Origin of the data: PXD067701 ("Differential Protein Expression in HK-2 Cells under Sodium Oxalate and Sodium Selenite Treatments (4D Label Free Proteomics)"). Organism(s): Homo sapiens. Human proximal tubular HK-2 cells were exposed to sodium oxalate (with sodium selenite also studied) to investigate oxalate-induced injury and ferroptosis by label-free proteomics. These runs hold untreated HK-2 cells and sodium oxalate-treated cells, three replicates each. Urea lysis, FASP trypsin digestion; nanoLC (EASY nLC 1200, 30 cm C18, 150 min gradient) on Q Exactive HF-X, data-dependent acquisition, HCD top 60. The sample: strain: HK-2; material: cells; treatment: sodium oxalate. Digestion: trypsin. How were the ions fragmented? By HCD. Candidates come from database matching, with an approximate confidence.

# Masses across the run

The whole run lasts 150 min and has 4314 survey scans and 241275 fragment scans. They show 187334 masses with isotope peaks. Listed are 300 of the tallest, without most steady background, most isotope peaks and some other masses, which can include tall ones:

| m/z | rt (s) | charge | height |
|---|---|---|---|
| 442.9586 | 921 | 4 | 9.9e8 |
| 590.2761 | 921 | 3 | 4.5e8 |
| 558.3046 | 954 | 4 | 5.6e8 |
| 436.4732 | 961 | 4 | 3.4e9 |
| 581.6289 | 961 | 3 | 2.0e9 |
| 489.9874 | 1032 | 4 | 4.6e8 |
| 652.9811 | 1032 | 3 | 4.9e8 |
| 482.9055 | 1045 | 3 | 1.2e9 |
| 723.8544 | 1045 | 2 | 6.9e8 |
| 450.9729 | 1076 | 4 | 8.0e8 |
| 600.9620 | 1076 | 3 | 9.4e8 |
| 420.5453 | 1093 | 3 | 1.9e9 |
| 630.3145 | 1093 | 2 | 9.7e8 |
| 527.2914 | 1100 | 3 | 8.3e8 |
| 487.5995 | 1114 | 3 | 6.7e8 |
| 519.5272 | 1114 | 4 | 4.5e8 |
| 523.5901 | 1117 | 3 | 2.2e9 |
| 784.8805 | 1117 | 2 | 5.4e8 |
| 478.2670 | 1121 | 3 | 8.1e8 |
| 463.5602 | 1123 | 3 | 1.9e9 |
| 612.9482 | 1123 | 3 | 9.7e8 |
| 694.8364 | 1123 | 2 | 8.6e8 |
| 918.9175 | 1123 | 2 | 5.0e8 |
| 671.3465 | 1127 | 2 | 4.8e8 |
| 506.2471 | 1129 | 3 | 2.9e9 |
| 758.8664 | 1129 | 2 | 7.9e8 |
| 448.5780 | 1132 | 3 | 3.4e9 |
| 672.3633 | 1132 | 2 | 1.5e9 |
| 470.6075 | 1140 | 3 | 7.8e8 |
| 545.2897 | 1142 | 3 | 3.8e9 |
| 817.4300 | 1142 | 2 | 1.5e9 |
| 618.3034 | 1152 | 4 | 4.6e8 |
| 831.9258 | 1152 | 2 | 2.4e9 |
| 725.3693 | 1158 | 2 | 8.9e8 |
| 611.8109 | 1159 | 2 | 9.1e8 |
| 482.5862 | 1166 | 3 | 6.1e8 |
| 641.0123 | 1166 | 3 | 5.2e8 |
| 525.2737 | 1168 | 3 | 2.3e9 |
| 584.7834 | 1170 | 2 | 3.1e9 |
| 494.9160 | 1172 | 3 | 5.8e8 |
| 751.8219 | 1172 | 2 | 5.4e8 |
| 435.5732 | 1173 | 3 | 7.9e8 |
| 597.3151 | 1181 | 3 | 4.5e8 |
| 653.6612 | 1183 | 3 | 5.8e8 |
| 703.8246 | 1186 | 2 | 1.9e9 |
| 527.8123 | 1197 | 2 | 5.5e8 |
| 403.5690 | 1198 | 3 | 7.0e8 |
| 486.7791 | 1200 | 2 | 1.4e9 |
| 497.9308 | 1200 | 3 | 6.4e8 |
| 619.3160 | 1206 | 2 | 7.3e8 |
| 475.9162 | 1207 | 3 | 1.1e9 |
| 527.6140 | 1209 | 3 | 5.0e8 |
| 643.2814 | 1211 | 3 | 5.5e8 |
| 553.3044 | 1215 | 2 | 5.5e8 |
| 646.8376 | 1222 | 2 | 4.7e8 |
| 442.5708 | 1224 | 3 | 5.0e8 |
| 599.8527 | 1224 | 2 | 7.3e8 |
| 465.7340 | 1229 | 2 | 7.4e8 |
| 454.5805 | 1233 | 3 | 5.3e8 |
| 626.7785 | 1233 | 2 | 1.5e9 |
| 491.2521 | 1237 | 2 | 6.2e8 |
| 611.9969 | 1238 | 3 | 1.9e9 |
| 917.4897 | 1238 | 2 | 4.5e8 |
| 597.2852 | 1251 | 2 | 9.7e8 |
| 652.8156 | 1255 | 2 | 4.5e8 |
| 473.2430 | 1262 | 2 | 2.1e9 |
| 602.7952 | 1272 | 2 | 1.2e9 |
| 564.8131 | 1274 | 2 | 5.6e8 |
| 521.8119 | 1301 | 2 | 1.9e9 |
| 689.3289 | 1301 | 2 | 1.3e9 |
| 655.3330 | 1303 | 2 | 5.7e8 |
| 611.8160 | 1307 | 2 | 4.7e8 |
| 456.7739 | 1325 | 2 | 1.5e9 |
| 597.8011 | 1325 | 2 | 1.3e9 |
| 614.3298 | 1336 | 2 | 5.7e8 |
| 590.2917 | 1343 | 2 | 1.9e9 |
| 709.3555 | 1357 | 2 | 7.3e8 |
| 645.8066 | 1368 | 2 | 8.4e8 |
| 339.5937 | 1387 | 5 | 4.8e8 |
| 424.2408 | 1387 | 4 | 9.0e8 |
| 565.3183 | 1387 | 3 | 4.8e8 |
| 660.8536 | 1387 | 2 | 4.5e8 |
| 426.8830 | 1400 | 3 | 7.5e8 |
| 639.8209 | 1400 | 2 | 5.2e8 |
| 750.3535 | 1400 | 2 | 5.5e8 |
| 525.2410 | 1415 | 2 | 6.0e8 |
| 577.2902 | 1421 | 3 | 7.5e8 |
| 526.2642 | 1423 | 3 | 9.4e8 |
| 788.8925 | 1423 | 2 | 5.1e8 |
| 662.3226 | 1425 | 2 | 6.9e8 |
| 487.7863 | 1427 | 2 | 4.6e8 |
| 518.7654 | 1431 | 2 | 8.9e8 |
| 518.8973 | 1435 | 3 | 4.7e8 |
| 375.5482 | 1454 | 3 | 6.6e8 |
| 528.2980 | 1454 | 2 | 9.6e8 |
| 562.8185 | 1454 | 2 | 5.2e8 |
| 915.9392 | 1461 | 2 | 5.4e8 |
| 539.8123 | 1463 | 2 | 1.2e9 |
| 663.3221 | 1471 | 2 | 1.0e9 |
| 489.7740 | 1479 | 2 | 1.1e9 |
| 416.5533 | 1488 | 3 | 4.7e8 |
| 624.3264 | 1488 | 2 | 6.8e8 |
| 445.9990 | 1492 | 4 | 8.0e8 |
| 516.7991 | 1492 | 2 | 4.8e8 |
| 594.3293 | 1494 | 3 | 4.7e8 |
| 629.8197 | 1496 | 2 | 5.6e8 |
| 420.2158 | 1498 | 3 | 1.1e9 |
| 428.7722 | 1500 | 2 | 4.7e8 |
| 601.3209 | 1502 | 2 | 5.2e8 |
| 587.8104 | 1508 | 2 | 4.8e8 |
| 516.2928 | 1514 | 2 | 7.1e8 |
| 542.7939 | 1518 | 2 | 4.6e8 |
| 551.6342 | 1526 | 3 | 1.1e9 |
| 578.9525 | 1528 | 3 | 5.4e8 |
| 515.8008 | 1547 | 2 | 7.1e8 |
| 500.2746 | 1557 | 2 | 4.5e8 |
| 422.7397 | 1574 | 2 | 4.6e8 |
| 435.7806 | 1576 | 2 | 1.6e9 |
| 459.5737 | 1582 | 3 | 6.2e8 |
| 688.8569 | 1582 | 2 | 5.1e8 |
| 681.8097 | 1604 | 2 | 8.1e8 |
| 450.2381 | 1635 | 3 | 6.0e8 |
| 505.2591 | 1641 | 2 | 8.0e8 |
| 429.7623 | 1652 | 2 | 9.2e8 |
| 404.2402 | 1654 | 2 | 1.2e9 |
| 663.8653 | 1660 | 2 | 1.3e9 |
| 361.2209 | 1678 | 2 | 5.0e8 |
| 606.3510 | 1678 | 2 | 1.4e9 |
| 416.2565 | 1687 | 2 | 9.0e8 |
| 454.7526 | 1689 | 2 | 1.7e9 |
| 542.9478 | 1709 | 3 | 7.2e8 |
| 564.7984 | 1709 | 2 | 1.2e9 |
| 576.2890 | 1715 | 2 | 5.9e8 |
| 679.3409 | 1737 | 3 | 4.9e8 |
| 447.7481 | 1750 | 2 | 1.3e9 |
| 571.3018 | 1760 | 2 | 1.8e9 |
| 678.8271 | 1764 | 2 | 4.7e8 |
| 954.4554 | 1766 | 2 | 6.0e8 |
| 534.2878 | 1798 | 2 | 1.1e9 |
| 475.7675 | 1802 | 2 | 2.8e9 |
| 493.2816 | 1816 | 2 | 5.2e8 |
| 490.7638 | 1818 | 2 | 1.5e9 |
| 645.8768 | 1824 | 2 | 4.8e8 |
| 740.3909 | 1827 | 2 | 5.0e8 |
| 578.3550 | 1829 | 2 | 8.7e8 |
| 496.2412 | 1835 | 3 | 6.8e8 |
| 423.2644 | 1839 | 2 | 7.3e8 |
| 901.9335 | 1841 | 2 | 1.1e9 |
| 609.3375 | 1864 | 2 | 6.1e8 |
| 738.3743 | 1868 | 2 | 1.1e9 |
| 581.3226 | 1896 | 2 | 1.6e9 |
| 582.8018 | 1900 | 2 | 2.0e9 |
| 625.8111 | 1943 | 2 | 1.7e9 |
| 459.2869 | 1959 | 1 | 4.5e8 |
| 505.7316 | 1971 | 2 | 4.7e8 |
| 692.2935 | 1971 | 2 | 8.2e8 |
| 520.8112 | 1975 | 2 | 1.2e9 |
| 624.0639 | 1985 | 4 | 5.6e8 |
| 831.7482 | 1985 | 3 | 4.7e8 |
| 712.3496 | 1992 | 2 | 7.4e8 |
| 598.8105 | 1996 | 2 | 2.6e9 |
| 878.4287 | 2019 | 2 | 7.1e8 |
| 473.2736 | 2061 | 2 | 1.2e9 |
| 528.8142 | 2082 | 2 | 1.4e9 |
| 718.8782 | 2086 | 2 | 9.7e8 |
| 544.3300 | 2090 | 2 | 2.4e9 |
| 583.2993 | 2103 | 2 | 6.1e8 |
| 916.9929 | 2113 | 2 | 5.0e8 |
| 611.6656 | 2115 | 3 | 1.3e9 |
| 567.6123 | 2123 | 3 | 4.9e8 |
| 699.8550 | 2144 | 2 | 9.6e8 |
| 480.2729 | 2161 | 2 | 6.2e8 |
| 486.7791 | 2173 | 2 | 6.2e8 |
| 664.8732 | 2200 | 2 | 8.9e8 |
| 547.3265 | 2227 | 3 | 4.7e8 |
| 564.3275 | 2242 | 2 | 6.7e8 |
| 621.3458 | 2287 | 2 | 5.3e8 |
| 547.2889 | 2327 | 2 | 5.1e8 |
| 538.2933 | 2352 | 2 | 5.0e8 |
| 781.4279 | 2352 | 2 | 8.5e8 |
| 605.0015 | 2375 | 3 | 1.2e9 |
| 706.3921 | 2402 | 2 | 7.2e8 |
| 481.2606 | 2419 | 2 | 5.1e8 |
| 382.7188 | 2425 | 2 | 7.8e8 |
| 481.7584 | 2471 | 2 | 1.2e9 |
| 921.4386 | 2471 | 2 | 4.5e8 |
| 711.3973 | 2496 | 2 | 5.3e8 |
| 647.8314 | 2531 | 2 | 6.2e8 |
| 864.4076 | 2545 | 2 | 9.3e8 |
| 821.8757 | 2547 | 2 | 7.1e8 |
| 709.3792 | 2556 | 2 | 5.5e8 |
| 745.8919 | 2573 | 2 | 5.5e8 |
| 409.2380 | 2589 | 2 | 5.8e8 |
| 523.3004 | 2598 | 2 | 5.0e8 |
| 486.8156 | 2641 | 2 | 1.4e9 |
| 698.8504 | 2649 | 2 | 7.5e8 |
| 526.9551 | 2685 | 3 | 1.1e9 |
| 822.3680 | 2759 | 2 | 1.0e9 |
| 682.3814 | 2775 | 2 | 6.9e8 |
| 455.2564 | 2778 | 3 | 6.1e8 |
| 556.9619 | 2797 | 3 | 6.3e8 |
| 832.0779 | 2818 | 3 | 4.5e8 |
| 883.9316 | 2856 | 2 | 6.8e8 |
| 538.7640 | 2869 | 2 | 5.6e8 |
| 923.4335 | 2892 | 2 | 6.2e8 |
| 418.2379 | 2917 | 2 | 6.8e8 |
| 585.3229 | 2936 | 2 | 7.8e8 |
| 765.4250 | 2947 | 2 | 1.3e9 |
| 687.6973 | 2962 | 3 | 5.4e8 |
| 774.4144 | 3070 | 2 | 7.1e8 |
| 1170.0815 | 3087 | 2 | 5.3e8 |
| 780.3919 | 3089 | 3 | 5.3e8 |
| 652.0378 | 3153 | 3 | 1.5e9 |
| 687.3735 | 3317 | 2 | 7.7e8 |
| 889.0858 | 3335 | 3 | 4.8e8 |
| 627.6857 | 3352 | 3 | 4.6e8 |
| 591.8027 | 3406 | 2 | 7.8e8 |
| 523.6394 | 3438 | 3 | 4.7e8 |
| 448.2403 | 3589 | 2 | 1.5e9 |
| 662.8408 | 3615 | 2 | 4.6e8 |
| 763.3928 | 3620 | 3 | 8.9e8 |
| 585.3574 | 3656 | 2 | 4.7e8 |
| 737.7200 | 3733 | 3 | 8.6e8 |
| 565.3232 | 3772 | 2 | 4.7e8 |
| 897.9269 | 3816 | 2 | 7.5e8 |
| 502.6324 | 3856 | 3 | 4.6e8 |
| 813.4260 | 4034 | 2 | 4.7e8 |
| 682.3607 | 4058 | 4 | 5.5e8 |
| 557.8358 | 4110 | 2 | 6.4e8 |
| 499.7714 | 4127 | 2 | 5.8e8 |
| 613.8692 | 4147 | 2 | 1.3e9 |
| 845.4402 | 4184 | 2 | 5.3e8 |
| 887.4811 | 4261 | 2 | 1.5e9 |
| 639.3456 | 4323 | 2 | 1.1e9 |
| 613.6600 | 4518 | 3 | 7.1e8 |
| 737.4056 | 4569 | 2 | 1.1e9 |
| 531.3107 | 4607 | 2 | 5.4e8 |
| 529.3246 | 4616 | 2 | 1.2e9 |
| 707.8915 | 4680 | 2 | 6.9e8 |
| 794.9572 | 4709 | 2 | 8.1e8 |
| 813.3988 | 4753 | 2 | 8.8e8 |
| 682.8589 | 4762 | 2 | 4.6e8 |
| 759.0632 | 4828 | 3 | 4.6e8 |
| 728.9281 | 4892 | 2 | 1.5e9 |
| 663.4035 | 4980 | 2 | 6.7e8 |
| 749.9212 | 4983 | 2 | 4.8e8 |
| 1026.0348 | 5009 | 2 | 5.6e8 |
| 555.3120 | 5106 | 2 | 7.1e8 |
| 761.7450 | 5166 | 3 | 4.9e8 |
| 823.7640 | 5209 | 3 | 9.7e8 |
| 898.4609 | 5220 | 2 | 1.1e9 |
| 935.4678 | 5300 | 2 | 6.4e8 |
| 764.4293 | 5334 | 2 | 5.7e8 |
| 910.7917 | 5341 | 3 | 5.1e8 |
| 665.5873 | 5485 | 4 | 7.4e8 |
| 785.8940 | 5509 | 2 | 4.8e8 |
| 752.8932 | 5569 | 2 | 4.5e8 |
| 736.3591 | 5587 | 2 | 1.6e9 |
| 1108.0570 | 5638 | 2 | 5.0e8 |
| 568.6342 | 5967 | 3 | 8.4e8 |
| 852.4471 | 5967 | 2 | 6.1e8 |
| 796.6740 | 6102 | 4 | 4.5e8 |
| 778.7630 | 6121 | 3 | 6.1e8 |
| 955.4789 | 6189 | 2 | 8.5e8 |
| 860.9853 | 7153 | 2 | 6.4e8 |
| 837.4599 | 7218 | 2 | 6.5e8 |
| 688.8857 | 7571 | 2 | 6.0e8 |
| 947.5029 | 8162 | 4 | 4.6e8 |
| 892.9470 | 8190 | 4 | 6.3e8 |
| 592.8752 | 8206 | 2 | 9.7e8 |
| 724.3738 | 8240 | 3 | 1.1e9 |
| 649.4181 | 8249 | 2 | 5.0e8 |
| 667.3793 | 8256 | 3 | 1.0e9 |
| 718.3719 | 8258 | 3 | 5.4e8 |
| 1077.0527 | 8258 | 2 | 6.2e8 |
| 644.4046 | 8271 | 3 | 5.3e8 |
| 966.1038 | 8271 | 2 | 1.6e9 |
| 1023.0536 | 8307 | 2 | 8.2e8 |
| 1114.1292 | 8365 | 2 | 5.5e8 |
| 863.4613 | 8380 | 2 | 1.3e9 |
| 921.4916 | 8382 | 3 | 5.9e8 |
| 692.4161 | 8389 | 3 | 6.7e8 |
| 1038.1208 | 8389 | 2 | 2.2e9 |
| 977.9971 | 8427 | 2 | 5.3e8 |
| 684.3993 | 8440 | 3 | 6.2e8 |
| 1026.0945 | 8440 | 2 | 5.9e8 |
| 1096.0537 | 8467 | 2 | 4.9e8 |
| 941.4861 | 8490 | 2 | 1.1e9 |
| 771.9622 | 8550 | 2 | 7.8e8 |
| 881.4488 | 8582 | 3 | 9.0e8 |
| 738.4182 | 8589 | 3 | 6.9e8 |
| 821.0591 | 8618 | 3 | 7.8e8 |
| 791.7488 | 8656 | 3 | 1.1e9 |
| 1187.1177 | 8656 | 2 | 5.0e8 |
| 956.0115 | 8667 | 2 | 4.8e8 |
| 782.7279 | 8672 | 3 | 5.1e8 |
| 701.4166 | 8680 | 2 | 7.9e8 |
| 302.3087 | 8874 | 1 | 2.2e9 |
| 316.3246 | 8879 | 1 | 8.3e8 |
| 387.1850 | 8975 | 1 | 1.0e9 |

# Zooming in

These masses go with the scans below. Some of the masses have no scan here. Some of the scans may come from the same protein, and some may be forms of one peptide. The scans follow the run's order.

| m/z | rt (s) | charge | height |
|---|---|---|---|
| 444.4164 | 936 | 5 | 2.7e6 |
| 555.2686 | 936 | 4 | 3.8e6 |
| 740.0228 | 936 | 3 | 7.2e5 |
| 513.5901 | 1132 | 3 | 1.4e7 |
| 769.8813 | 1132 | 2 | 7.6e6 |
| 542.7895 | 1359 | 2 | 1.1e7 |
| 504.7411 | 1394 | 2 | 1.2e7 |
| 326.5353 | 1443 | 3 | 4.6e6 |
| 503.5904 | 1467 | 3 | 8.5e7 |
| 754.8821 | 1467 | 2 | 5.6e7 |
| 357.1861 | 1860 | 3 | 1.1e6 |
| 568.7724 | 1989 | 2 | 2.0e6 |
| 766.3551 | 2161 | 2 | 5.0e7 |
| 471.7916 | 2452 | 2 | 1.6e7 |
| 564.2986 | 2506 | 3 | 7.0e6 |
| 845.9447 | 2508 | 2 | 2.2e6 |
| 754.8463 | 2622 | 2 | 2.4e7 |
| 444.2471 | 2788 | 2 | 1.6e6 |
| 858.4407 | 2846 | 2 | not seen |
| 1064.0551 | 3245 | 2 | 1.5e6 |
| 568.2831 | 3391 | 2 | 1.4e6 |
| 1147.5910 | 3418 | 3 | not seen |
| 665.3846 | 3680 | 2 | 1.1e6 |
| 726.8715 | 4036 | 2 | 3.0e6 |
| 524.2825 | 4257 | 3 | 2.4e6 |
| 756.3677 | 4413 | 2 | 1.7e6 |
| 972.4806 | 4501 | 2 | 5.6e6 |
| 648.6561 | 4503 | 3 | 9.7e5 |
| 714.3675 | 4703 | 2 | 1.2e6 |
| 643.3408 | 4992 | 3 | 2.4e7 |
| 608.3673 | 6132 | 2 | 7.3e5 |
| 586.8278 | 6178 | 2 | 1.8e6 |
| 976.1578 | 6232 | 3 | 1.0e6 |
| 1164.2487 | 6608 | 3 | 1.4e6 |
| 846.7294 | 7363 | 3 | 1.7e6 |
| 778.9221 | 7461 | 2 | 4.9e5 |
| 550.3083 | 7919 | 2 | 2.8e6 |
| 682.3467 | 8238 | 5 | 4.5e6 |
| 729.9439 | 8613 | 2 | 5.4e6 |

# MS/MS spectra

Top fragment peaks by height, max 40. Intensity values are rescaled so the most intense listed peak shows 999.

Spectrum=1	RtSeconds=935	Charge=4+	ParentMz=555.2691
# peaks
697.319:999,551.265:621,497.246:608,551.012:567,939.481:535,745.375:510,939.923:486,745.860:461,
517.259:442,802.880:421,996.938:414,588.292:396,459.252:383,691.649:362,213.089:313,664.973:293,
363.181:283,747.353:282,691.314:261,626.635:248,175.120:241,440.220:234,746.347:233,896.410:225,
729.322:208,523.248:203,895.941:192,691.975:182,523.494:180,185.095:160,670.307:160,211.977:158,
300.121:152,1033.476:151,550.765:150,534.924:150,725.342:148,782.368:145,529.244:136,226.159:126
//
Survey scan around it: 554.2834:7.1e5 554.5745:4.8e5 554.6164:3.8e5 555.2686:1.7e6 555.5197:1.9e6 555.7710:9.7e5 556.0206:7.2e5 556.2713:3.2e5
Candidate: KPDSWDGNREPGPGHEHFR (confidence 99%)
Ion assignments: 175.120 is y1; 459.252 is y3; 588.292 is y4; 725.342 is y5; 363.181 is y5 2+; 782.368 is y6; 440.220 is y7 2+; 1033.476 is y9; 517.259 is y9 2+; 745.375 is y13 2+; 497.246 is y13 3+; 802.880 is y14 2+; 626.635 is y16 3+; 996.938 is y17 2+; 664.973 is y17 3+; 697.319 is y18 3+; 226.159 is b2; 729.322 is b6; 670.307 is b12 2+; 747.353 is b14 2+; 939.923 is b17-H2O 2+; 550.765 is parent-H2O 4+; 551.012 is parent-NH3 4+; 185.095 is int. PD-CO; 213.089 is int. PD; 300.121 is int. PDS; 551.265 is parent-NH3 4+ 13C

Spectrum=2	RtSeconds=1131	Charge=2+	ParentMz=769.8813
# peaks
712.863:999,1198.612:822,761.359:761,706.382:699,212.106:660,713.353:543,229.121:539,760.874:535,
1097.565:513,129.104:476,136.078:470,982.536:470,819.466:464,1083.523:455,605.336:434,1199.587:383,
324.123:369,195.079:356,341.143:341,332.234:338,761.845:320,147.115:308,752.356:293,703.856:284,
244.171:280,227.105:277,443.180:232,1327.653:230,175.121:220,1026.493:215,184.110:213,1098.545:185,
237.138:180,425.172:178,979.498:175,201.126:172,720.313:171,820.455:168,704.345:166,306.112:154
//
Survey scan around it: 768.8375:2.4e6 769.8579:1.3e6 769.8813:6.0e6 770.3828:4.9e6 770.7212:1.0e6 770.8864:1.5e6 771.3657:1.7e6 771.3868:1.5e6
Candidate: NPETDYLTGTDGKK (confidence 99%)
Ion assignments: 147.115 is y1; 332.234 is y3; 605.336 is y6; 706.382 is y7; 819.466 is y8; 982.536 is y9; 1097.565 is y10; 1198.612 is y11; 1327.653 is y12; 712.863 is y13 2+; 212.106 is b2; 129.104 is y1-H2O; 703.856 is y13-H2O 2+; 704.345 is y13-NH3 2+; 195.079 is b2-NH3; 324.123 is b3-NH3; 425.172 is b4-NH3; 184.110 is a2; 760.874 is parent-H2O 2+; 761.359 is parent-NH3 2+; 227.105 is int. PE; 443.180 is int. PETD; 136.078 is immonium Y

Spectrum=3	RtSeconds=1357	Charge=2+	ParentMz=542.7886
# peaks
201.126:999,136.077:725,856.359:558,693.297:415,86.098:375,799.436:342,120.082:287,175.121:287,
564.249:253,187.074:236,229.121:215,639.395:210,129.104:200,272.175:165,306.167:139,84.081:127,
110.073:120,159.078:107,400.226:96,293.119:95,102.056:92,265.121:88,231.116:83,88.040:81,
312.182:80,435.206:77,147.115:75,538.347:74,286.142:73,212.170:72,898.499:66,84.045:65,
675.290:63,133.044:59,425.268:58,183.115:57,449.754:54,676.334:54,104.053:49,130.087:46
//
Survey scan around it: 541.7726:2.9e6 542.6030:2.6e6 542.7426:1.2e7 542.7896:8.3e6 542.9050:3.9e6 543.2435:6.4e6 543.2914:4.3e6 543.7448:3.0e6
Candidate: DAVC(+57.02)TLIHR (confidence 99%)
Ion assignments: 175.121 is y1; 312.182 is y2; 425.268 is y3; 538.347 is y4; 639.395 is y5; 799.436 is y6; 400.226 is y6 2+; 898.499 is y7; 449.754 is y7 2+; 187.074 is b2; 286.142 is b3; 88.040 is a1; 159.078 is a2; 86.098 is immonium L/I; 110.073 is immonium H; 133.044 is immonium C(cam)

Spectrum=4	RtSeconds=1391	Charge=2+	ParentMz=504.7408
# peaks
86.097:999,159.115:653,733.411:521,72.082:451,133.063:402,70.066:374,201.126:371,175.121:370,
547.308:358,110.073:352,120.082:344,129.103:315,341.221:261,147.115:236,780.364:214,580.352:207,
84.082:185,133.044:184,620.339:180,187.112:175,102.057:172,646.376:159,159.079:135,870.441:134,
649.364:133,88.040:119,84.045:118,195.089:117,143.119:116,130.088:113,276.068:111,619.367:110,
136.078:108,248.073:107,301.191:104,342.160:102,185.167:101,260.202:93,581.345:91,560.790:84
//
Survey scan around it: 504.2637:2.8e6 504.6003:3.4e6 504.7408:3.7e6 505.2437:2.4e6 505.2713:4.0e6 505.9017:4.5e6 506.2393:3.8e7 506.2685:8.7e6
Candidate: DC(+57.02)SVC(+57.02)LVR (confidence 98%)
Ion assignments: 175.121 is y1; 547.308 is y4; 646.376 is y5; 733.411 is y6; 276.068 is b2; 88.040 is a1; 248.073 is a2; 72.082 is immonium V; 86.097 is immonium L/I; 133.044 is immonium C(cam)

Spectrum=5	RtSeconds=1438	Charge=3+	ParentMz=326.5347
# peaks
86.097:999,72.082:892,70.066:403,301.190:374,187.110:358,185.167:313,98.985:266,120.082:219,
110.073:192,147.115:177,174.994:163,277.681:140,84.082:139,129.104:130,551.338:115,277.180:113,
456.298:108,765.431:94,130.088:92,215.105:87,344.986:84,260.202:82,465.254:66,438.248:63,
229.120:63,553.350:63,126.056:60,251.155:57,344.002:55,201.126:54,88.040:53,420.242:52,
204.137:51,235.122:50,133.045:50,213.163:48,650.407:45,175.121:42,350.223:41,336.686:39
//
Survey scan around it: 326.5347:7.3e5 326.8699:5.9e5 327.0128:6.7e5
Candidate: VIDVLHPGK (confidence 99%)
Ion assignments: 147.115 is y1; 204.137 is y2; 301.190 is y3; 438.248 is y4; 551.338 is y5; 650.407 is y6; 765.431 is y7; 213.163 is b2; 129.104 is y1-H2O; 130.088 is y1-NH3; 187.110 is y2-NH3; 420.242 is y4-H2O; 185.167 is a2; 201.126 is int. ID-CO; 215.105 is int. DV; 229.120 is int. ID; 235.122 is int. HP; 251.155 is int. LH; 350.223 is int. VLH; 465.254 is int. DVLH; 70.066 is immonium P; 72.082 is immonium V; 84.082 is immonium K-NH3; 86.097 is immonium L/I; 88.040 is immonium D; 110.073 is immonium H

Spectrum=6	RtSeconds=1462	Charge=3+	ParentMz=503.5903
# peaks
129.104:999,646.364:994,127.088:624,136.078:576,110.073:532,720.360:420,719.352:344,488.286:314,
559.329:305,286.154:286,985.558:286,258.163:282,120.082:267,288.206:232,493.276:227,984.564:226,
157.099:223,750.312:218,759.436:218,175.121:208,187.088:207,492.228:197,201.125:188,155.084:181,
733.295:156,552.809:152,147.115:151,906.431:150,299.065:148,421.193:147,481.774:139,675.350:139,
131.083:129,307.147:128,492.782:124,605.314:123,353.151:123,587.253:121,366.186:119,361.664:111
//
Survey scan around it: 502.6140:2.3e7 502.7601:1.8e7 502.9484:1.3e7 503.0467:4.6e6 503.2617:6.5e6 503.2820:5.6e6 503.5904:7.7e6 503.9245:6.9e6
Candidate: DKDGNGYISAAELR (confidence 99%)
Ion assignments: 175.121 is y1; 288.206 is y2; 488.286 is y4; 559.329 is y5; 646.364 is y6; 759.436 is y7; 587.253 is b6; 750.312 is b7; 733.295 is b7-NH3; 136.078 is immonium Y

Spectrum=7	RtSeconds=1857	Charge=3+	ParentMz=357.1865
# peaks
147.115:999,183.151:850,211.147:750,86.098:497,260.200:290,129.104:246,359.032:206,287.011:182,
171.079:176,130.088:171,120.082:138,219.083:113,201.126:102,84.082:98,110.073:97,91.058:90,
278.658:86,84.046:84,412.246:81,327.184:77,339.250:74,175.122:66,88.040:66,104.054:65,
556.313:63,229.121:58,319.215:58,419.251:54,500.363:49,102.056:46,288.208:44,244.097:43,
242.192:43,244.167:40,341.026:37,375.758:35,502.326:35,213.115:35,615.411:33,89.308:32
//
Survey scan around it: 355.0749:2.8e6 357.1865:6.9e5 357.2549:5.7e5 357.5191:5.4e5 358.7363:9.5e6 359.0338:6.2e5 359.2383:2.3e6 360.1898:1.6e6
Candidate: DMLGPHMLR (confidence 85%) / something unlisted (confidence 15%)
Ion assignments: 175.122 is y1; 288.208 is y2; 419.251 is y3; 556.313 is y4; 278.658 is y4 2+; 327.184 is y5 2+; 412.246 is y7 2+; 88.040 is a1; 219.083 is a2; 86.098 is immonium L/I; 104.054 is immonium M; 110.073 is immonium H

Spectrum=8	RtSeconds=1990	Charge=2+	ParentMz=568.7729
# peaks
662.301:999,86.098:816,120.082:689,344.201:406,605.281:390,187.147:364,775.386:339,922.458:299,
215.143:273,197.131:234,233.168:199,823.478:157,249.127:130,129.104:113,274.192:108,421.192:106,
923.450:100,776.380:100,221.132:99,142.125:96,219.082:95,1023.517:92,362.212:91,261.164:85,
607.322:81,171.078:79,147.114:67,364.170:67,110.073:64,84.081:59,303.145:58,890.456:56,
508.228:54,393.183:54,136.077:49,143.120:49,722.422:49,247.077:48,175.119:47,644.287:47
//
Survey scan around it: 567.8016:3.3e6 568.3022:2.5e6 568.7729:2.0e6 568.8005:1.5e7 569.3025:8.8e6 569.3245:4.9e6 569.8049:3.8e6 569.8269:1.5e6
Candidate: unknown

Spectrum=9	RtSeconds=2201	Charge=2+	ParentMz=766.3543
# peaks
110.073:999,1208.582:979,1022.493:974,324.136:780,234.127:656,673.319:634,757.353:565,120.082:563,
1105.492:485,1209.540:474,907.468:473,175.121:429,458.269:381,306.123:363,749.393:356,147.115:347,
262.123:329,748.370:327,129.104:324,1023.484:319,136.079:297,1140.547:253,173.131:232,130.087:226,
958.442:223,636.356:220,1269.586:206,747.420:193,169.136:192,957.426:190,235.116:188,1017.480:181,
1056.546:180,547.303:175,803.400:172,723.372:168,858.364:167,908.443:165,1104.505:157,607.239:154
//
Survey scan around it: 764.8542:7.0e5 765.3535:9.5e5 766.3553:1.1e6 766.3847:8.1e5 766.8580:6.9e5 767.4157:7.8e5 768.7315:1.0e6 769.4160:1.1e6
Candidate: EGHWDC(+57.02)SIC(+57.02)LVR (confidence 99%)
Ion assignments: 175.121 is y1; 547.303 is y4; 747.420 is y6; 907.468 is y7; 1022.493 is y8; 1208.582 is y9; 673.319 is y10 2+; 324.136 is b3; 306.123 is b3-H2O; 607.239 is b5-H2O; 757.353 is parent-H2O 2+; 110.073 is immonium H

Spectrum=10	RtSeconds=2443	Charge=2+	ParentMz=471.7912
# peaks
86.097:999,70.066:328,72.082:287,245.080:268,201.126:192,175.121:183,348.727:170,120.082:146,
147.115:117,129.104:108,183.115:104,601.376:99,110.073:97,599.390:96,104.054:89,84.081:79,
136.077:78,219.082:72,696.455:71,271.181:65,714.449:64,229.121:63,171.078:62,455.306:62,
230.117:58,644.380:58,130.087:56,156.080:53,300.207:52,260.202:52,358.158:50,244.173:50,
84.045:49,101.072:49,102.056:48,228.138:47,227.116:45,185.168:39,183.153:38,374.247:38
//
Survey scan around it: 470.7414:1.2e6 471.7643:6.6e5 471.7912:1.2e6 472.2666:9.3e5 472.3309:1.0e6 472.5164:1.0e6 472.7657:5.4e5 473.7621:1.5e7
Candidate: EVININLK (confidence 75%) / something unlisted (confidence 25%)
Ion assignments: 147.115 is y1; 260.202 is y2; 374.247 is y3; 244.173 is y4 2+; 601.376 is y5; 714.449 is y6; 229.121 is b2; 129.104 is y1-H2O; 130.087 is y1-NH3; 102.056 is a1; 201.126 is a2; 228.138 is int. IN; 72.082 is immonium V; 84.045 is immonium E-H2O; 84.081 is immonium K-NH3; 86.097 is immonium L/I

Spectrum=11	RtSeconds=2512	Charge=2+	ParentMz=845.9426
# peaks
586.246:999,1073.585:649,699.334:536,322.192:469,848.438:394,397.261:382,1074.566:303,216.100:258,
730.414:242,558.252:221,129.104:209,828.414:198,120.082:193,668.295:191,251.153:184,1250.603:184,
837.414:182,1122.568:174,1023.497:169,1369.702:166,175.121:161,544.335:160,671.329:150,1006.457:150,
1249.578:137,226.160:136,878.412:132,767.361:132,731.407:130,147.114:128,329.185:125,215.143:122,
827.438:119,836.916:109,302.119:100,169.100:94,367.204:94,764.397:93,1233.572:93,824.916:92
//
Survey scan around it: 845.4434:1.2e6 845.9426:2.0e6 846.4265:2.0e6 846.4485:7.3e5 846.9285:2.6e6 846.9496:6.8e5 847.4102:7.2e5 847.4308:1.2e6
Candidate: FGQGDLPKPINSDFR (confidence 90%)
Ion assignments: 175.121 is y1; 322.192 is y2; 848.438 is y7; 1073.585 is y9; 836.916 is parent-H2O 2+; 837.414 is parent-NH3 2+; 120.082 is immonium F

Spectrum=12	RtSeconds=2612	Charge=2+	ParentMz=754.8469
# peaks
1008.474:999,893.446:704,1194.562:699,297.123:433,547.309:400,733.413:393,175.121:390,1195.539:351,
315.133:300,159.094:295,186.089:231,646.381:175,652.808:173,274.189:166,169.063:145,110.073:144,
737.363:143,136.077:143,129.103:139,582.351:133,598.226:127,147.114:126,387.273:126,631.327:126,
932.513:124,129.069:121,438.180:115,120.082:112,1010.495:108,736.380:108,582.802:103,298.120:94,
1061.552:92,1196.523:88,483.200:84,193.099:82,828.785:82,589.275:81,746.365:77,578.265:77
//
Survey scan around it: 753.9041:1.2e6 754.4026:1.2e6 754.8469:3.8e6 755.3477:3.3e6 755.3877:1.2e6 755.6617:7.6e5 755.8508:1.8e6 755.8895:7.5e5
Against scan 4, the neutral mass is about 500.21 Da heavier. The peaks in common include scan 4's y1, y4, y5 and y6.
Candidate: EGQWDC(+57.02)SVC(+57.02)LVR (confidence 99%)
Ion assignments: 175.121 is y1; 274.189 is y2; 387.273 is y3; 547.309 is y4; 646.381 is y5; 733.413 is y6; 893.446 is y7; 1008.474 is y8; 1194.562 is y9; 315.133 is b3; 589.275 is y9-NH3 2+; 652.808 is y10-H2O 2+; 169.063 is b2-H2O; 297.123 is b3-H2O; 483.200 is b4-H2O; 598.226 is b5-H2O; 186.089 is int. GQ; 159.094 is immonium W

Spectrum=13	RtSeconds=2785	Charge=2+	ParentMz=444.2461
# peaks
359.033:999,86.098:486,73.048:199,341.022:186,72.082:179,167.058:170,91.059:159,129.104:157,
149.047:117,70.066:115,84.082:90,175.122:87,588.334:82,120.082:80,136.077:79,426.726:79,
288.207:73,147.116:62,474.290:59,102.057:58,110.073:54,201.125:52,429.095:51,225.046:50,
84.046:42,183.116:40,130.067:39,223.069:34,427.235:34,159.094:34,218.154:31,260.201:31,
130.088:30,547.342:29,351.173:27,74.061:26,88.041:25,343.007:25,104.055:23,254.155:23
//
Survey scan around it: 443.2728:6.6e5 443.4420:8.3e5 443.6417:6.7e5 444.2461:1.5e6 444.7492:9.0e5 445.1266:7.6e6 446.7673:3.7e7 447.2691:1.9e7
Candidate: EGLNWLR (confidence 55%) / something unlisted (confidence 45%)
Ion assignments: 175.122 is y1; 288.207 is y2; 474.290 is y3; 588.334 is y4; 102.057 is a1; 84.046 is immonium E-H2O; 86.098 is immonium L/I; 159.094 is immonium W

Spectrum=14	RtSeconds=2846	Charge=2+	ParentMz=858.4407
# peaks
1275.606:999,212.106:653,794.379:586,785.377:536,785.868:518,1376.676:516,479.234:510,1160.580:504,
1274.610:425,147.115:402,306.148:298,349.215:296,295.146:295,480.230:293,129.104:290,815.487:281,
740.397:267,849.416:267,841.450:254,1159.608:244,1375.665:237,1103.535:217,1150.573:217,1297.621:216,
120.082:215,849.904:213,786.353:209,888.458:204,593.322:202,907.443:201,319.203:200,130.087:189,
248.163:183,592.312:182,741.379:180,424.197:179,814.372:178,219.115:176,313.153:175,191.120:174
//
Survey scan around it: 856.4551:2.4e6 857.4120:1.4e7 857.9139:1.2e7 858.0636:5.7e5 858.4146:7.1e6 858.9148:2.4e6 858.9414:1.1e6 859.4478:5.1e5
Candidate: AFSLFDKDGDGTITTK (confidence 90%)
Ion assignments: 147.115 is y1; 248.163 is y2; 349.215 is y3; 907.443 is y9; 1150.573 is y11; 1297.621 is y12; 219.115 is b2; 306.148 is b3; 785.377 is b15 2+; 129.104 is y1-H2O; 130.087 is y1-NH3; 191.120 is a2; 849.416 is parent-H2O 2+; 120.082 is immonium F

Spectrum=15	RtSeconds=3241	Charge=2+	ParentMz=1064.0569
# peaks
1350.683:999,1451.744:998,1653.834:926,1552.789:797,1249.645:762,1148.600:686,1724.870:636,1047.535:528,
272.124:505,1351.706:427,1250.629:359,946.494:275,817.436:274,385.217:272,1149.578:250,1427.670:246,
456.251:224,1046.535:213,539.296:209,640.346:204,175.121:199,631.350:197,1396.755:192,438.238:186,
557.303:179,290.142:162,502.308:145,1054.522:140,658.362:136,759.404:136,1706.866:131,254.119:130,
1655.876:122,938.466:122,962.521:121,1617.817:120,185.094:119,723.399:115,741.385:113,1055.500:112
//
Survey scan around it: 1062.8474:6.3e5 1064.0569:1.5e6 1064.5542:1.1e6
Candidate: TTSIATTTTTTTESVEEVVR (confidence 99%)
Ion assignments: 175.121 is y1; 502.308 is y4; 631.350 is y5; 946.494 is y8; 1047.535 is y9; 1148.600 is y10; 1249.645 is y11; 1350.683 is y12; 1451.744 is y13; 1552.789 is y14; 1653.834 is y15; 1724.870 is y16; 290.142 is b3; 1706.866 is y16-H2O; 185.094 is b2-H2O; 272.124 is b3-H2O; 385.217 is b4-H2O; 456.251 is b5-H2O; 557.303 is b6-H2O; 759.404 is b8-H2O

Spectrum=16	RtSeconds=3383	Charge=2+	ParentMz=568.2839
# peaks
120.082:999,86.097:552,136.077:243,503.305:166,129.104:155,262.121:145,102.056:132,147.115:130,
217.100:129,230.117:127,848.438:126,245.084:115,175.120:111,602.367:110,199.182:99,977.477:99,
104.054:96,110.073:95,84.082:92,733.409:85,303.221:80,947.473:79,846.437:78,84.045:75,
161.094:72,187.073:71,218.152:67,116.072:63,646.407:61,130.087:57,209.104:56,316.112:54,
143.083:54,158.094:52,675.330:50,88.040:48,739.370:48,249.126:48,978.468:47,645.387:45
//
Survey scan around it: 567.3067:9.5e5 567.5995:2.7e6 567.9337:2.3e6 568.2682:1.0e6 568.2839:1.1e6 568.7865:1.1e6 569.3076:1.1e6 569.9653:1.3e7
Candidate: STTGFNFSFK (confidence 50%) / something unlisted (confidence 50%)
Ion assignments: 147.115 is y1; 947.473 is y8; 129.104 is y1-H2O; 130.087 is y1-NH3; 161.094 is a2; 84.082 is immonium K-NH3; 120.082 is immonium F

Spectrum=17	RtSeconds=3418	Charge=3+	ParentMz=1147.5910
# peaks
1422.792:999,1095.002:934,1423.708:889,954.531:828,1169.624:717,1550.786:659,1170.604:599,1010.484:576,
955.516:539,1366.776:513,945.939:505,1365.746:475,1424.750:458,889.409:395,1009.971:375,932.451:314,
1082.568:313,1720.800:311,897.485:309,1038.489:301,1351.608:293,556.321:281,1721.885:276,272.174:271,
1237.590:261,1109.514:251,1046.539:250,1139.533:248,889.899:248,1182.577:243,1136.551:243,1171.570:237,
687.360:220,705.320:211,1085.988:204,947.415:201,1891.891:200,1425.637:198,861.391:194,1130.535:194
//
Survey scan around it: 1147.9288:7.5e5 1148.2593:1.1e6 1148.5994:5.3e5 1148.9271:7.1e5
Candidate: GMQGPPHPHGIQGGPGSQGIQGPVSQGPLMGLNPR (confidence 90%)
Ion assignments: 272.174 is y2; 556.321 is y5; 687.360 is y6; 897.485 is y8; 954.531 is y9; 1082.568 is y10; 1169.624 is y11; 1365.746 is y13; 1550.786 is y15; 705.320 is b7; 1109.514 is b11; 1237.590 is b12; 1351.608 is b14; 1720.800 is b18; 889.409 is b19 2+; 945.939 is b20 2+; 1009.971 is b21 2+; 1038.489 is b22 2+; 1136.551 is b24 2+; 1171.570 is b25-NH3 2+

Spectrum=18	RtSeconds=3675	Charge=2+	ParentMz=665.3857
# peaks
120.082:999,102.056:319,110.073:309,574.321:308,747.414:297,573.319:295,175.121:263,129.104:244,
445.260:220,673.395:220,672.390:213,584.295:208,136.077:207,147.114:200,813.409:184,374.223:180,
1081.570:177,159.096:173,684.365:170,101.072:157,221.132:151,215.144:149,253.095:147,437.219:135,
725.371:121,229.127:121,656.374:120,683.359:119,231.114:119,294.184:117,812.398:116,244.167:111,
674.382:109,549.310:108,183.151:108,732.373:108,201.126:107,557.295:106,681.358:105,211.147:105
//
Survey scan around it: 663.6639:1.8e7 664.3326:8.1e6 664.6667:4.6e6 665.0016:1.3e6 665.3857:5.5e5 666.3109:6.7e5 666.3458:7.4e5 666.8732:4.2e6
Candidate: LPATSIPTPASFK (confidence 80%) / something unlisted (confidence 20%)
Ion assignments: 147.114 is y1; 294.184 is y2; 549.310 is y5; 747.414 is y7; 211.147 is b2; 129.104 is y1-H2O; 183.151 is a2; 656.374 is parent-H2O 2+; 120.082 is immonium F

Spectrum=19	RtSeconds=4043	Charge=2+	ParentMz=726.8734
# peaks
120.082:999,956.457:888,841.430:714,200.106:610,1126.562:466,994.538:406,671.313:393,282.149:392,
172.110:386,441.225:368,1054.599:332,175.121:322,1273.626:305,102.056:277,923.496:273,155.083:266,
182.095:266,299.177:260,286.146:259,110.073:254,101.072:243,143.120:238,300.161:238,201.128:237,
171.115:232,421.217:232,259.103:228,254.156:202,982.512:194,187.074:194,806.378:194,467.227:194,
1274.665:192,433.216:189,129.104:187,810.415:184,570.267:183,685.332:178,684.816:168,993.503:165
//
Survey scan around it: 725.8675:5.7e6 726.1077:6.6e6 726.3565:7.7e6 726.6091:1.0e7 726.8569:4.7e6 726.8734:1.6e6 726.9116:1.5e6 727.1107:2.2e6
Candidate: DAGNLNFEFQVAK (confidence 35%) / something unlisted (confidence 65%)
Ion assignments: 982.512 is y8; 187.074 is b2; 101.072 is immonium Q; 102.056 is immonium E; 120.082 is immonium F

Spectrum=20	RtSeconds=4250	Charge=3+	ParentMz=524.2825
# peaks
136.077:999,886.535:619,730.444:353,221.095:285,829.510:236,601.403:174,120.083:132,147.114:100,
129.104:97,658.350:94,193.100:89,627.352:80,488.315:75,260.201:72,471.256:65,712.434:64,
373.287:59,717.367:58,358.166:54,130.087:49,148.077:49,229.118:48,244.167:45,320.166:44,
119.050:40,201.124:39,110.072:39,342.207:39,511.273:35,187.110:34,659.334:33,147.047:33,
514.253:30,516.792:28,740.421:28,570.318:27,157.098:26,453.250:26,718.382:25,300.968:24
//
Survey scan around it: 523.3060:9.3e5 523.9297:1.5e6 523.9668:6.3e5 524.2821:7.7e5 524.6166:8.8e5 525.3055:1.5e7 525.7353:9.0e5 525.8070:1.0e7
Candidate: HPYLFPVAAMEAPK (confidence 25%) / something unlisted (confidence 75%)
Ion assignments: 147.114 is y1; 244.167 is y2; 717.367 is y7; 511.273 is b4; 130.087 is y1-NH3; 110.072 is immonium H; 120.083 is immonium F; 136.077 is immonium Y

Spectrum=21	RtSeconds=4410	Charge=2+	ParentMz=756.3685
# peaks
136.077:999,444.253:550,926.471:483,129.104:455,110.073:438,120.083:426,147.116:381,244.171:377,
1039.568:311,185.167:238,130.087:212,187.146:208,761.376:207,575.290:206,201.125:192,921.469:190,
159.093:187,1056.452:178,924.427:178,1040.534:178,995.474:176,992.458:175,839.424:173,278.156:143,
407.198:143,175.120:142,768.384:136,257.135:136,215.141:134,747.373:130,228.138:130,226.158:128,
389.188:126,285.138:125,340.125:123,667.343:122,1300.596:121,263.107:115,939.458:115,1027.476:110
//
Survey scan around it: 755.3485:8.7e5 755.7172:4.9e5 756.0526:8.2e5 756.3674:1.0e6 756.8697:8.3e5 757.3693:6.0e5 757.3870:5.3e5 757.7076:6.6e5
Candidate: GGNDELSATFLEMK (confidence 99%)
Ion assignments: 147.116 is y1; 278.156 is y2; 407.198 is y3; 667.343 is y5; 768.384 is y6; 839.424 is y7; 926.471 is y8; 1039.568 is y9; 129.104 is y1-H2O; 130.087 is y1-NH3; 389.188 is y3-H2O; 120.083 is immonium F

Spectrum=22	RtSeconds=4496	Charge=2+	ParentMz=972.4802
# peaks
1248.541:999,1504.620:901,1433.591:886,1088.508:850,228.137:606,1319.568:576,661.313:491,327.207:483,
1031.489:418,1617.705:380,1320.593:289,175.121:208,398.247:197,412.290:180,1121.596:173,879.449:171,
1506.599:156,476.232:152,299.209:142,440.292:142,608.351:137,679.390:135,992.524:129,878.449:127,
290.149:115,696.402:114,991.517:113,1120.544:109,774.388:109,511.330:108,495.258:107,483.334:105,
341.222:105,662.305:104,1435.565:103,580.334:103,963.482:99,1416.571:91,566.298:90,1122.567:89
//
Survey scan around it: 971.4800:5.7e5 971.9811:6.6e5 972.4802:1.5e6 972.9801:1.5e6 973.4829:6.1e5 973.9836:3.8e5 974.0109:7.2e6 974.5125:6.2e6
Candidate: GGIVLANAC(+57.02)GPC(+57.02)IGQWDR (confidence 99%)
Ion assignments: 175.121 is y1; 290.149 is y2; 476.232 is y3; 661.313 is y5; 1031.489 is y8; 1088.508 is y9; 1248.541 is y10; 1319.568 is y11; 228.137 is b3; 327.207 is b4; 440.292 is b5; 511.330 is b6; 608.351 is b7-NH3; 679.390 is b8-NH3; 299.209 is a4; 483.334 is a6; 398.247 is int. VLAN

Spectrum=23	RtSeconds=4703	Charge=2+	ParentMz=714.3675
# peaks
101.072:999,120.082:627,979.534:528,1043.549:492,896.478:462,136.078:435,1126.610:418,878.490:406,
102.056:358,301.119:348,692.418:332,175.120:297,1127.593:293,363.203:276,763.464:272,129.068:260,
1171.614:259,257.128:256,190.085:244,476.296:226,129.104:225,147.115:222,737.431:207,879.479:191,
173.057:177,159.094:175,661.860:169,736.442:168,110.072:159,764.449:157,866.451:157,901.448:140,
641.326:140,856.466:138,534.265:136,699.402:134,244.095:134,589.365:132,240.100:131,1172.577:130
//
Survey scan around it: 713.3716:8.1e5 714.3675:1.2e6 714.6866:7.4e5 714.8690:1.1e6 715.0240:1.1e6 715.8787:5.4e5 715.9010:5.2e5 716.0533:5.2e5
Candidate: GAQQFC(+57.02)FLLSTR (confidence 99%)
Ion assignments: 175.120 is y1; 363.203 is y3; 476.296 is y4; 589.365 is y5; 736.442 is y6; 896.478 is y7; 1043.549 is y8; 1171.614 is y9; 129.068 is b2; 257.128 is b3; 641.326 is y10-H2O 2+; 240.100 is b3-NH3; 101.072 is a2; 120.082 is immonium F

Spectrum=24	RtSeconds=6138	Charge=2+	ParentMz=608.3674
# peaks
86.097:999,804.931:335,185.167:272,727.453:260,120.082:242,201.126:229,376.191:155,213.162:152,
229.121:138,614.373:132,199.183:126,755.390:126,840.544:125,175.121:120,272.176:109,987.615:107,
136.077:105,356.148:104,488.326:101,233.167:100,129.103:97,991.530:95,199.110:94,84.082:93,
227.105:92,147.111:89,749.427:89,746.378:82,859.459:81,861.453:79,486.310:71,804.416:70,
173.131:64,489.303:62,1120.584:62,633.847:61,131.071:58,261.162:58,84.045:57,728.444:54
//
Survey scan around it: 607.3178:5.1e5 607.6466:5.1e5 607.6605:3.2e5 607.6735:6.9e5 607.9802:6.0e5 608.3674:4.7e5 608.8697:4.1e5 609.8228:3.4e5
Candidate: DIFIIQTIPR (confidence 99%)
Ion assignments: 175.121 is y1; 272.176 is y2; 486.310 is y4; 614.373 is y5; 727.453 is y6; 840.544 is y7; 987.615 is y8; 229.121 is b2; 376.191 is b3; 201.126 is a2; 233.167 is int. IF-CO; 261.162 is int. IF; 84.045 is immonium Q-NH3; 86.097 is immonium L/I; 120.082 is immonium F

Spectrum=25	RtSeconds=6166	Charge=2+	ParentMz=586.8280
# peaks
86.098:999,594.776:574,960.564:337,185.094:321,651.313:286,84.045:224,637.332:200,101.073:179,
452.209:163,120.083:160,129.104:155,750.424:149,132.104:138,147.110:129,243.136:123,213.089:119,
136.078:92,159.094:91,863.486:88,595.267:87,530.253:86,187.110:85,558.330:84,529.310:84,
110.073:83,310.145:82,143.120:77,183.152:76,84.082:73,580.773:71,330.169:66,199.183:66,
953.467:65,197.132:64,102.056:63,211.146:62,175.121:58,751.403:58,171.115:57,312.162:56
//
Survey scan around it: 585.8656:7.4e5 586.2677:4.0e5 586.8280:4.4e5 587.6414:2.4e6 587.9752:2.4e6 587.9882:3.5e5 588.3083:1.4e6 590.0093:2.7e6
Candidate: DPPLLFDLSR (confidence 98%)
Ion assignments: 175.121 is y1; 637.332 is y5; 750.424 is y6; 960.564 is y8; 529.310 is y9 2+; 213.089 is b2; 310.145 is b3; 185.094 is a2; 183.152 is int. PL-CO; 211.146 is int. PL; 86.098 is immonium L/I; 120.083 is immonium F

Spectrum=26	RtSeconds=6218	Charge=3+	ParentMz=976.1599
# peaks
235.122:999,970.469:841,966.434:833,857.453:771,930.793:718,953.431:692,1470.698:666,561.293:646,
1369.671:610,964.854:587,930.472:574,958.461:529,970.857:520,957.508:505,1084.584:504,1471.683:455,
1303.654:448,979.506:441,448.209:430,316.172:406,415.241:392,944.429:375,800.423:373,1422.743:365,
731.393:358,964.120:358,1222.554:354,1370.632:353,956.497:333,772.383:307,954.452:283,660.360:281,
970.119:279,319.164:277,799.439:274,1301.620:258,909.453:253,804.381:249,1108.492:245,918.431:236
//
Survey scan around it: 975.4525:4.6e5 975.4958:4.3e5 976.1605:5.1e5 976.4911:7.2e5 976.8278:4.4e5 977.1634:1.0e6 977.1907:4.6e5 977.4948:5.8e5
Candidate: HPNGTQETILLNHTFNETQIEWFR selected as M+1 (confidence 45%) / HPN(+0.98)GTQETILLNHTFNETQIEWFR (confidence 20%) / HPNGTQETILLN(+0.98)HTFNETQIEWFR (confidence 5%) / something unlisted (confidence 30%)
Ion assignments for the leading candidate: 319.164 is y4 2+; 979.506 is y7; 1369.671 is y10; 1470.698 is y11; 804.381 is y12 2+; 235.122 is b2; 909.453 is b16 2+

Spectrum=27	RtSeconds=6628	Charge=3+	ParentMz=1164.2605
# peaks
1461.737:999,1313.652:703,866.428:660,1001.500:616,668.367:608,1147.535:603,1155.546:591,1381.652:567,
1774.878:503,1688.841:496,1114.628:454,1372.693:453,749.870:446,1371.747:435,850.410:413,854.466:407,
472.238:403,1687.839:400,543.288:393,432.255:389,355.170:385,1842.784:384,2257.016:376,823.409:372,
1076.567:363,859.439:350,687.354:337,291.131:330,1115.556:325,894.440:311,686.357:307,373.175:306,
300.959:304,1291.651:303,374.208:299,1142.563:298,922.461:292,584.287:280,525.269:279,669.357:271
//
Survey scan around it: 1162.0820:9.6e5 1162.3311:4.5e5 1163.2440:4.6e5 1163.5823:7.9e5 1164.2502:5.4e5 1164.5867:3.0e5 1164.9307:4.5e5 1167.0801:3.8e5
Candidate: EATAVAWHPVHEGLFASGGSDGSLLFWHVGVEK (confidence 90%)
Ion assignments: 668.367 is y6; 854.466 is y7; 1001.500 is y8; 1371.747 is y12; 1687.839 is y16; 1774.878 is y17; 373.175 is b4; 472.238 is b5; 543.288 is b6; 866.428 is b8; 749.870 is b14 2+; 823.409 is b15 2+; 1372.693 is y26-H2O 2+; 525.269 is b6-H2O; 1688.841 is y16 13C

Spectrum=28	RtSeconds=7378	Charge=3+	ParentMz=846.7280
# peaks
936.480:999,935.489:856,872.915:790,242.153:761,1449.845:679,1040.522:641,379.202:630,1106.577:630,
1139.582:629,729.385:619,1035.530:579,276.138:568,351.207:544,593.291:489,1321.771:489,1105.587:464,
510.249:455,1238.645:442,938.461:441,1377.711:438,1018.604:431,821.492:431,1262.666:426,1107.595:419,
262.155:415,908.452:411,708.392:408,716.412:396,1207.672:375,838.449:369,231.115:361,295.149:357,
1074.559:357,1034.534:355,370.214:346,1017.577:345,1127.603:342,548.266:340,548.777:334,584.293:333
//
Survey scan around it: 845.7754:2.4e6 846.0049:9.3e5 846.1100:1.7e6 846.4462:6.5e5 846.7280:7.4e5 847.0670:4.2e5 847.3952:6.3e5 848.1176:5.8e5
Candidate: EFEMWAPDMYVVTYVGDKDSR (confidence 60%) / something unlisted (confidence 40%)
Ion assignments: 262.155 is y2; 1139.582 is y10; 1238.645 is y11; 872.915 is y15 2+

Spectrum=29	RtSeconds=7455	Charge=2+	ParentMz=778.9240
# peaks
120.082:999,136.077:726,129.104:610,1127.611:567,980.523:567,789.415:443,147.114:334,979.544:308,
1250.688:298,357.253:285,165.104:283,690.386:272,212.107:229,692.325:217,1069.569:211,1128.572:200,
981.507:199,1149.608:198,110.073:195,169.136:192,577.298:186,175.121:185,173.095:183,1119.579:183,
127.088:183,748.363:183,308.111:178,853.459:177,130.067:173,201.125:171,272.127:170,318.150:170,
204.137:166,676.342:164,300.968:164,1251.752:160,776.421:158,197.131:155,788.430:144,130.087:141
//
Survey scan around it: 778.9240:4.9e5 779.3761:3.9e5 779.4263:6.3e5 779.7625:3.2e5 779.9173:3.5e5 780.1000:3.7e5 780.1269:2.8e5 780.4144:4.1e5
Candidate: ATGSLFGFSFNAPLK (confidence 75%) / something unlisted (confidence 25%)
Ion assignments: 147.114 is y1; 357.253 is y3; 776.421 is y7; 980.523 is y9; 1127.611 is y10; 173.095 is b2; 577.298 is b6; 129.104 is y1-H2O; 130.087 is y1-NH3; 212.107 is b3-H2O; 120.082 is immonium F

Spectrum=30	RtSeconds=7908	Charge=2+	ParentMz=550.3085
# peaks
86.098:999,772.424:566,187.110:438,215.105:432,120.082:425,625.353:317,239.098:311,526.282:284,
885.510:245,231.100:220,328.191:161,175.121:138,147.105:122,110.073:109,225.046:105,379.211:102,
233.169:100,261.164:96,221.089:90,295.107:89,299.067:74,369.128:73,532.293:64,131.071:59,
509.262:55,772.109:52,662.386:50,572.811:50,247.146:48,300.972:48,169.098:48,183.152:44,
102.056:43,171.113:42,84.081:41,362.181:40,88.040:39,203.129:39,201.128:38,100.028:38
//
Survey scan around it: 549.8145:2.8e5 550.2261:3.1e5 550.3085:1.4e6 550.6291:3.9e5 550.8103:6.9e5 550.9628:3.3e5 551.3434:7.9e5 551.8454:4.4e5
Candidate: DVIFVFGFR (confidence 99%)
Ion assignments: 175.121 is y1; 379.211 is y3; 526.282 is y4; 625.353 is y5; 772.424 is y6; 885.510 is y7; 215.105 is b2; 328.191 is b3; 509.262 is y4-NH3; 88.040 is a1; 187.110 is a2; 233.169 is int. IF-CO; 247.146 is int. FV; 261.164 is int. IF; 86.098 is immonium L/I; 120.082 is immonium F

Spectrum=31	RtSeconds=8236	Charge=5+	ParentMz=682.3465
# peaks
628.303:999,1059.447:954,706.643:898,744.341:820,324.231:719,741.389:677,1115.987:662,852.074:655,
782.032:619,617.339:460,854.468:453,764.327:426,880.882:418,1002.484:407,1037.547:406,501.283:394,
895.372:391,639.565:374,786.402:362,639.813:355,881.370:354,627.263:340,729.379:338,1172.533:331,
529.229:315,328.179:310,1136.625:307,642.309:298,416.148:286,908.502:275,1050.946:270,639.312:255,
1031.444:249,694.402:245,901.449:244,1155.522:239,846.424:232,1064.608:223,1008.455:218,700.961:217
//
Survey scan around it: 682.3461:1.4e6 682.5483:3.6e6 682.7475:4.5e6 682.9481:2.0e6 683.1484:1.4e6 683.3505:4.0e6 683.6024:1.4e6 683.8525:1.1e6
Candidate: VIDGQDLLPLLLGTAQHSDHEFLMHYC(+57.02)ER (confidence 90%)
Ion assignments: 627.263 is y4; 764.327 is y5; 895.372 is y6; 1008.455 is y7; 1155.522 is y8; 880.882 is y13 2+; 1059.447 is y17 2+; 706.643 is y17 3+; 1115.987 is y18 2+; 744.341 is y18 3+; 1172.533 is y19 2+; 782.032 is y19 3+; 852.074 is y21 3+; 628.303 is b6; 741.389 is b7; 854.468 is b8; 1064.608 is b10; 1050.946 is y17-NH3 2+; 324.231 is int. LLP; 416.148 is int. DGQD

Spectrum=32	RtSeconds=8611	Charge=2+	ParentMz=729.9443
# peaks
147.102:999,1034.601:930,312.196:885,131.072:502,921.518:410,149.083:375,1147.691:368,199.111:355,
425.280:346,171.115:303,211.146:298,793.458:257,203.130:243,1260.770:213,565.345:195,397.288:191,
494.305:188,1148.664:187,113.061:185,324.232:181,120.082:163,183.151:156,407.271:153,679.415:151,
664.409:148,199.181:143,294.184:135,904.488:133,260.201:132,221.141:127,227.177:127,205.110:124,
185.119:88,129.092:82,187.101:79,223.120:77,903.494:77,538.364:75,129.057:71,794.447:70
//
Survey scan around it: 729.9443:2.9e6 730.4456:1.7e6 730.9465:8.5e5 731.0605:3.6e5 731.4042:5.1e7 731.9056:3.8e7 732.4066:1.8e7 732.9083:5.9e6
Candidate: TPLILQEVASFLK (confidence 99%)
Ion assignments: 260.201 is y2; 407.271 is y3; 494.305 is y4; 565.345 is y5; 664.409 is y6; 793.458 is y7; 921.518 is y8; 1034.601 is y9; 1147.691 is y10; 1260.770 is y11; 679.415 is y12 2+; 199.111 is b2; 312.196 is b3; 425.280 is b4; 538.364 is b5; 904.488 is y8-NH3; 294.184 is b3-H2O; 171.115 is a2; 397.288 is a4; 183.151 is int. PL-CO; 199.181 is int. LI-CO; 211.146 is int. PL; 227.177 is int. LI; 324.232 is int. PLI; 120.082 is immonium F

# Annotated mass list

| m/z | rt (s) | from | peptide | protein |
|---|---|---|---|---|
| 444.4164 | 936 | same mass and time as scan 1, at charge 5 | KPDSWDGNREPGPGHEHFR | WDR33 |
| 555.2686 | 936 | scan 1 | KPDSWDGNREPGPGHEHFR | WDR33 |
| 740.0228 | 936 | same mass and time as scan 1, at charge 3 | KPDSWDGNREPGPGHEHFR | WDR33 |
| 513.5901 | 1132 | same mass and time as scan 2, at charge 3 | NPETDYLTGTDGKK | ACO2 |
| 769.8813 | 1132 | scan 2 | NPETDYLTGTDGKK | ACO2 |
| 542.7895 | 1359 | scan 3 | DAVC(+57.02)TLIHR | RANBP2 (or a close relative) |
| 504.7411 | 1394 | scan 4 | DC(+57.02)SVC(+57.02)LVR | RANBP2 |
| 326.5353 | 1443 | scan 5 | VIDVLHPGK | RPS24 |
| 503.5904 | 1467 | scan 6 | DKDGNGYISAAELR | CALM1 |
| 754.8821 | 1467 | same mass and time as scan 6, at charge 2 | DKDGNGYISAAELR | CALM1 |
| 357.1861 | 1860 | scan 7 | DMLGPHMLR | CHD4 |
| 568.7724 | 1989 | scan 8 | unknown | - |
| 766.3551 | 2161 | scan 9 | EGHWDC(+57.02)SIC(+57.02)LVR | RANBP2 |
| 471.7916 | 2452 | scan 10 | EVININLK (uncertain) | GSTO1, if the peptide is right |
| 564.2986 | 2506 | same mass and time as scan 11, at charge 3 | FGQGDLPKPINSDFR | RANBP2 |
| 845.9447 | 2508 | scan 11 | FGQGDLPKPINSDFR | RANBP2 |
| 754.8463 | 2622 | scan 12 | EGQWDC(+57.02)SVC(+57.02)LVR | RANBP2 |
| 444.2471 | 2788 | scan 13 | EGLNWLR (uncertain) | CHD4 (or a close relative), if the peptide is right |
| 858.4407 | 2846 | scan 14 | AFSLFDKDGDGTITTK | CALM1 |
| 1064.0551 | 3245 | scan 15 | TTSIATTTTTTTESVEEVVR | APP |
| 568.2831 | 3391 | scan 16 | STTGFNFSFK (uncertain) | RANBP2 (or a close relative), if the peptide is right |
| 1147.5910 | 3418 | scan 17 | GMQGPPHPHGIQGGPGSQGIQGPVSQGPLMGLNPR | WDR33 |
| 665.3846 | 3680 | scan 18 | LPATSIPTPASFK (uncertain) | RANBP2, if the peptide is right |
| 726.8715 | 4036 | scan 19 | DAGNLNFEFQVAK (only a guess) | RANBP2, if the peptide is right |
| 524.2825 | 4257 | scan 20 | HPYLFPVAAMEAPK (only a guess) | CHD4, if the peptide is right |
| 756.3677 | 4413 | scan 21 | GGNDELSATFLEMK | RANBP2 (or a close relative) |
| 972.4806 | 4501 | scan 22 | GGIVLANAC(+57.02)GPC(+57.02)IGQWDR | ACO2 |
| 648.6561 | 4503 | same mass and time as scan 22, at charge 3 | GGIVLANAC(+57.02)GPC(+57.02)IGQWDR | ACO2 |
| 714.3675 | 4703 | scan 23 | GAQQFC(+57.02)FLLSTR | CHD4 (or a close relative) |
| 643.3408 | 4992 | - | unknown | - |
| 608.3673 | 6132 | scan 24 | DIFIIQTIPR | PRPSAP1 |
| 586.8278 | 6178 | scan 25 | DPPLLFDLSR | ARSL (or a close relative) |
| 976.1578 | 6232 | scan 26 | HPNGTQETILLNHTFNETQIEWFR selected as M+1 (only a guess) | ACO2, if the peptide is right |
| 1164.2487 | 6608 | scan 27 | EATAVAWHPVHEGLFASGGSDGSLLFWHVGVEK | WDR33 |
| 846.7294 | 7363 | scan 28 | EFEMWAPDMYVVTYVGDKDSR (uncertain) | CHD4, if the peptide is right |
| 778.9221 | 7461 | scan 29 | ATGSLFGFSFNAPLK (uncertain) | RANBP2 (or a close relative), if the peptide is right |
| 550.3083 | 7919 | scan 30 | DVIFVFGFR | RPS24 |
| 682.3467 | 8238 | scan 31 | VIDGQDLLPLLLGTAQHSDHEFLMHYC(+57.02)ER | ARSL |
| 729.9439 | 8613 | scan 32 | TPLILQEVASFLK | ARSL |

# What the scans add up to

- Scans 1, 17 and 27: 3 peptides of pre-mRNA 3' end processing protein WDR33 (WDR33, Q9C0J8). These scans cover residues 333-365, 748-782 and 1178-1196 of its 1336 residues.
- Scans 2 and 22: 2 peptides of Aconitate hydratase, mitochondrial (ACO2, Q99798). These scans cover residues 440-457 and 508-521 of its 780 residues. Scan 26 may belong here too.
- Scans 3, 4, 9, 11, 12 and 21: 6 peptides of E3 SUMO-protein ligase RanBP2 (RANBP2, P49792). These scans cover residues 273-286, 533-541, 1416-1427, 1459-1473 and 1607-1618 of its 3224 residues. 2 of the peptides could also come from a close relative. Scans 16, 18, 19 and 29 may belong here too.
- Scans 5 and 30: 2 peptides of Small ribosomal subunit protein eS24 (RPS24, P62847). These scans cover residues 24-32 and 53-61 of its 133 residues.
- Scans 6 and 14: 2 peptides of Calmodulin-1 (CALM1, P0DP23). These scans cover residues 16-31 and 94-107 of its 149 residues.
- Scans 7 and 23: 2 peptides of Chromodomain-helicase-DNA-binding protein 4 (CHD4, Q14839). These scans cover residues 948-956 and 1116-1127 of its 1912 residues. 1 of the peptides could also come from a close relative. Scans 13, 20 and 28 may belong here too.
- Scans 25, 31 and 32: 3 peptides of Arylsulfatase L (ARSL, P51690). These scans cover residues 272-284, 431-459 and 509-518 of its 589 residues. 1 of the peptides could also come from a close relative.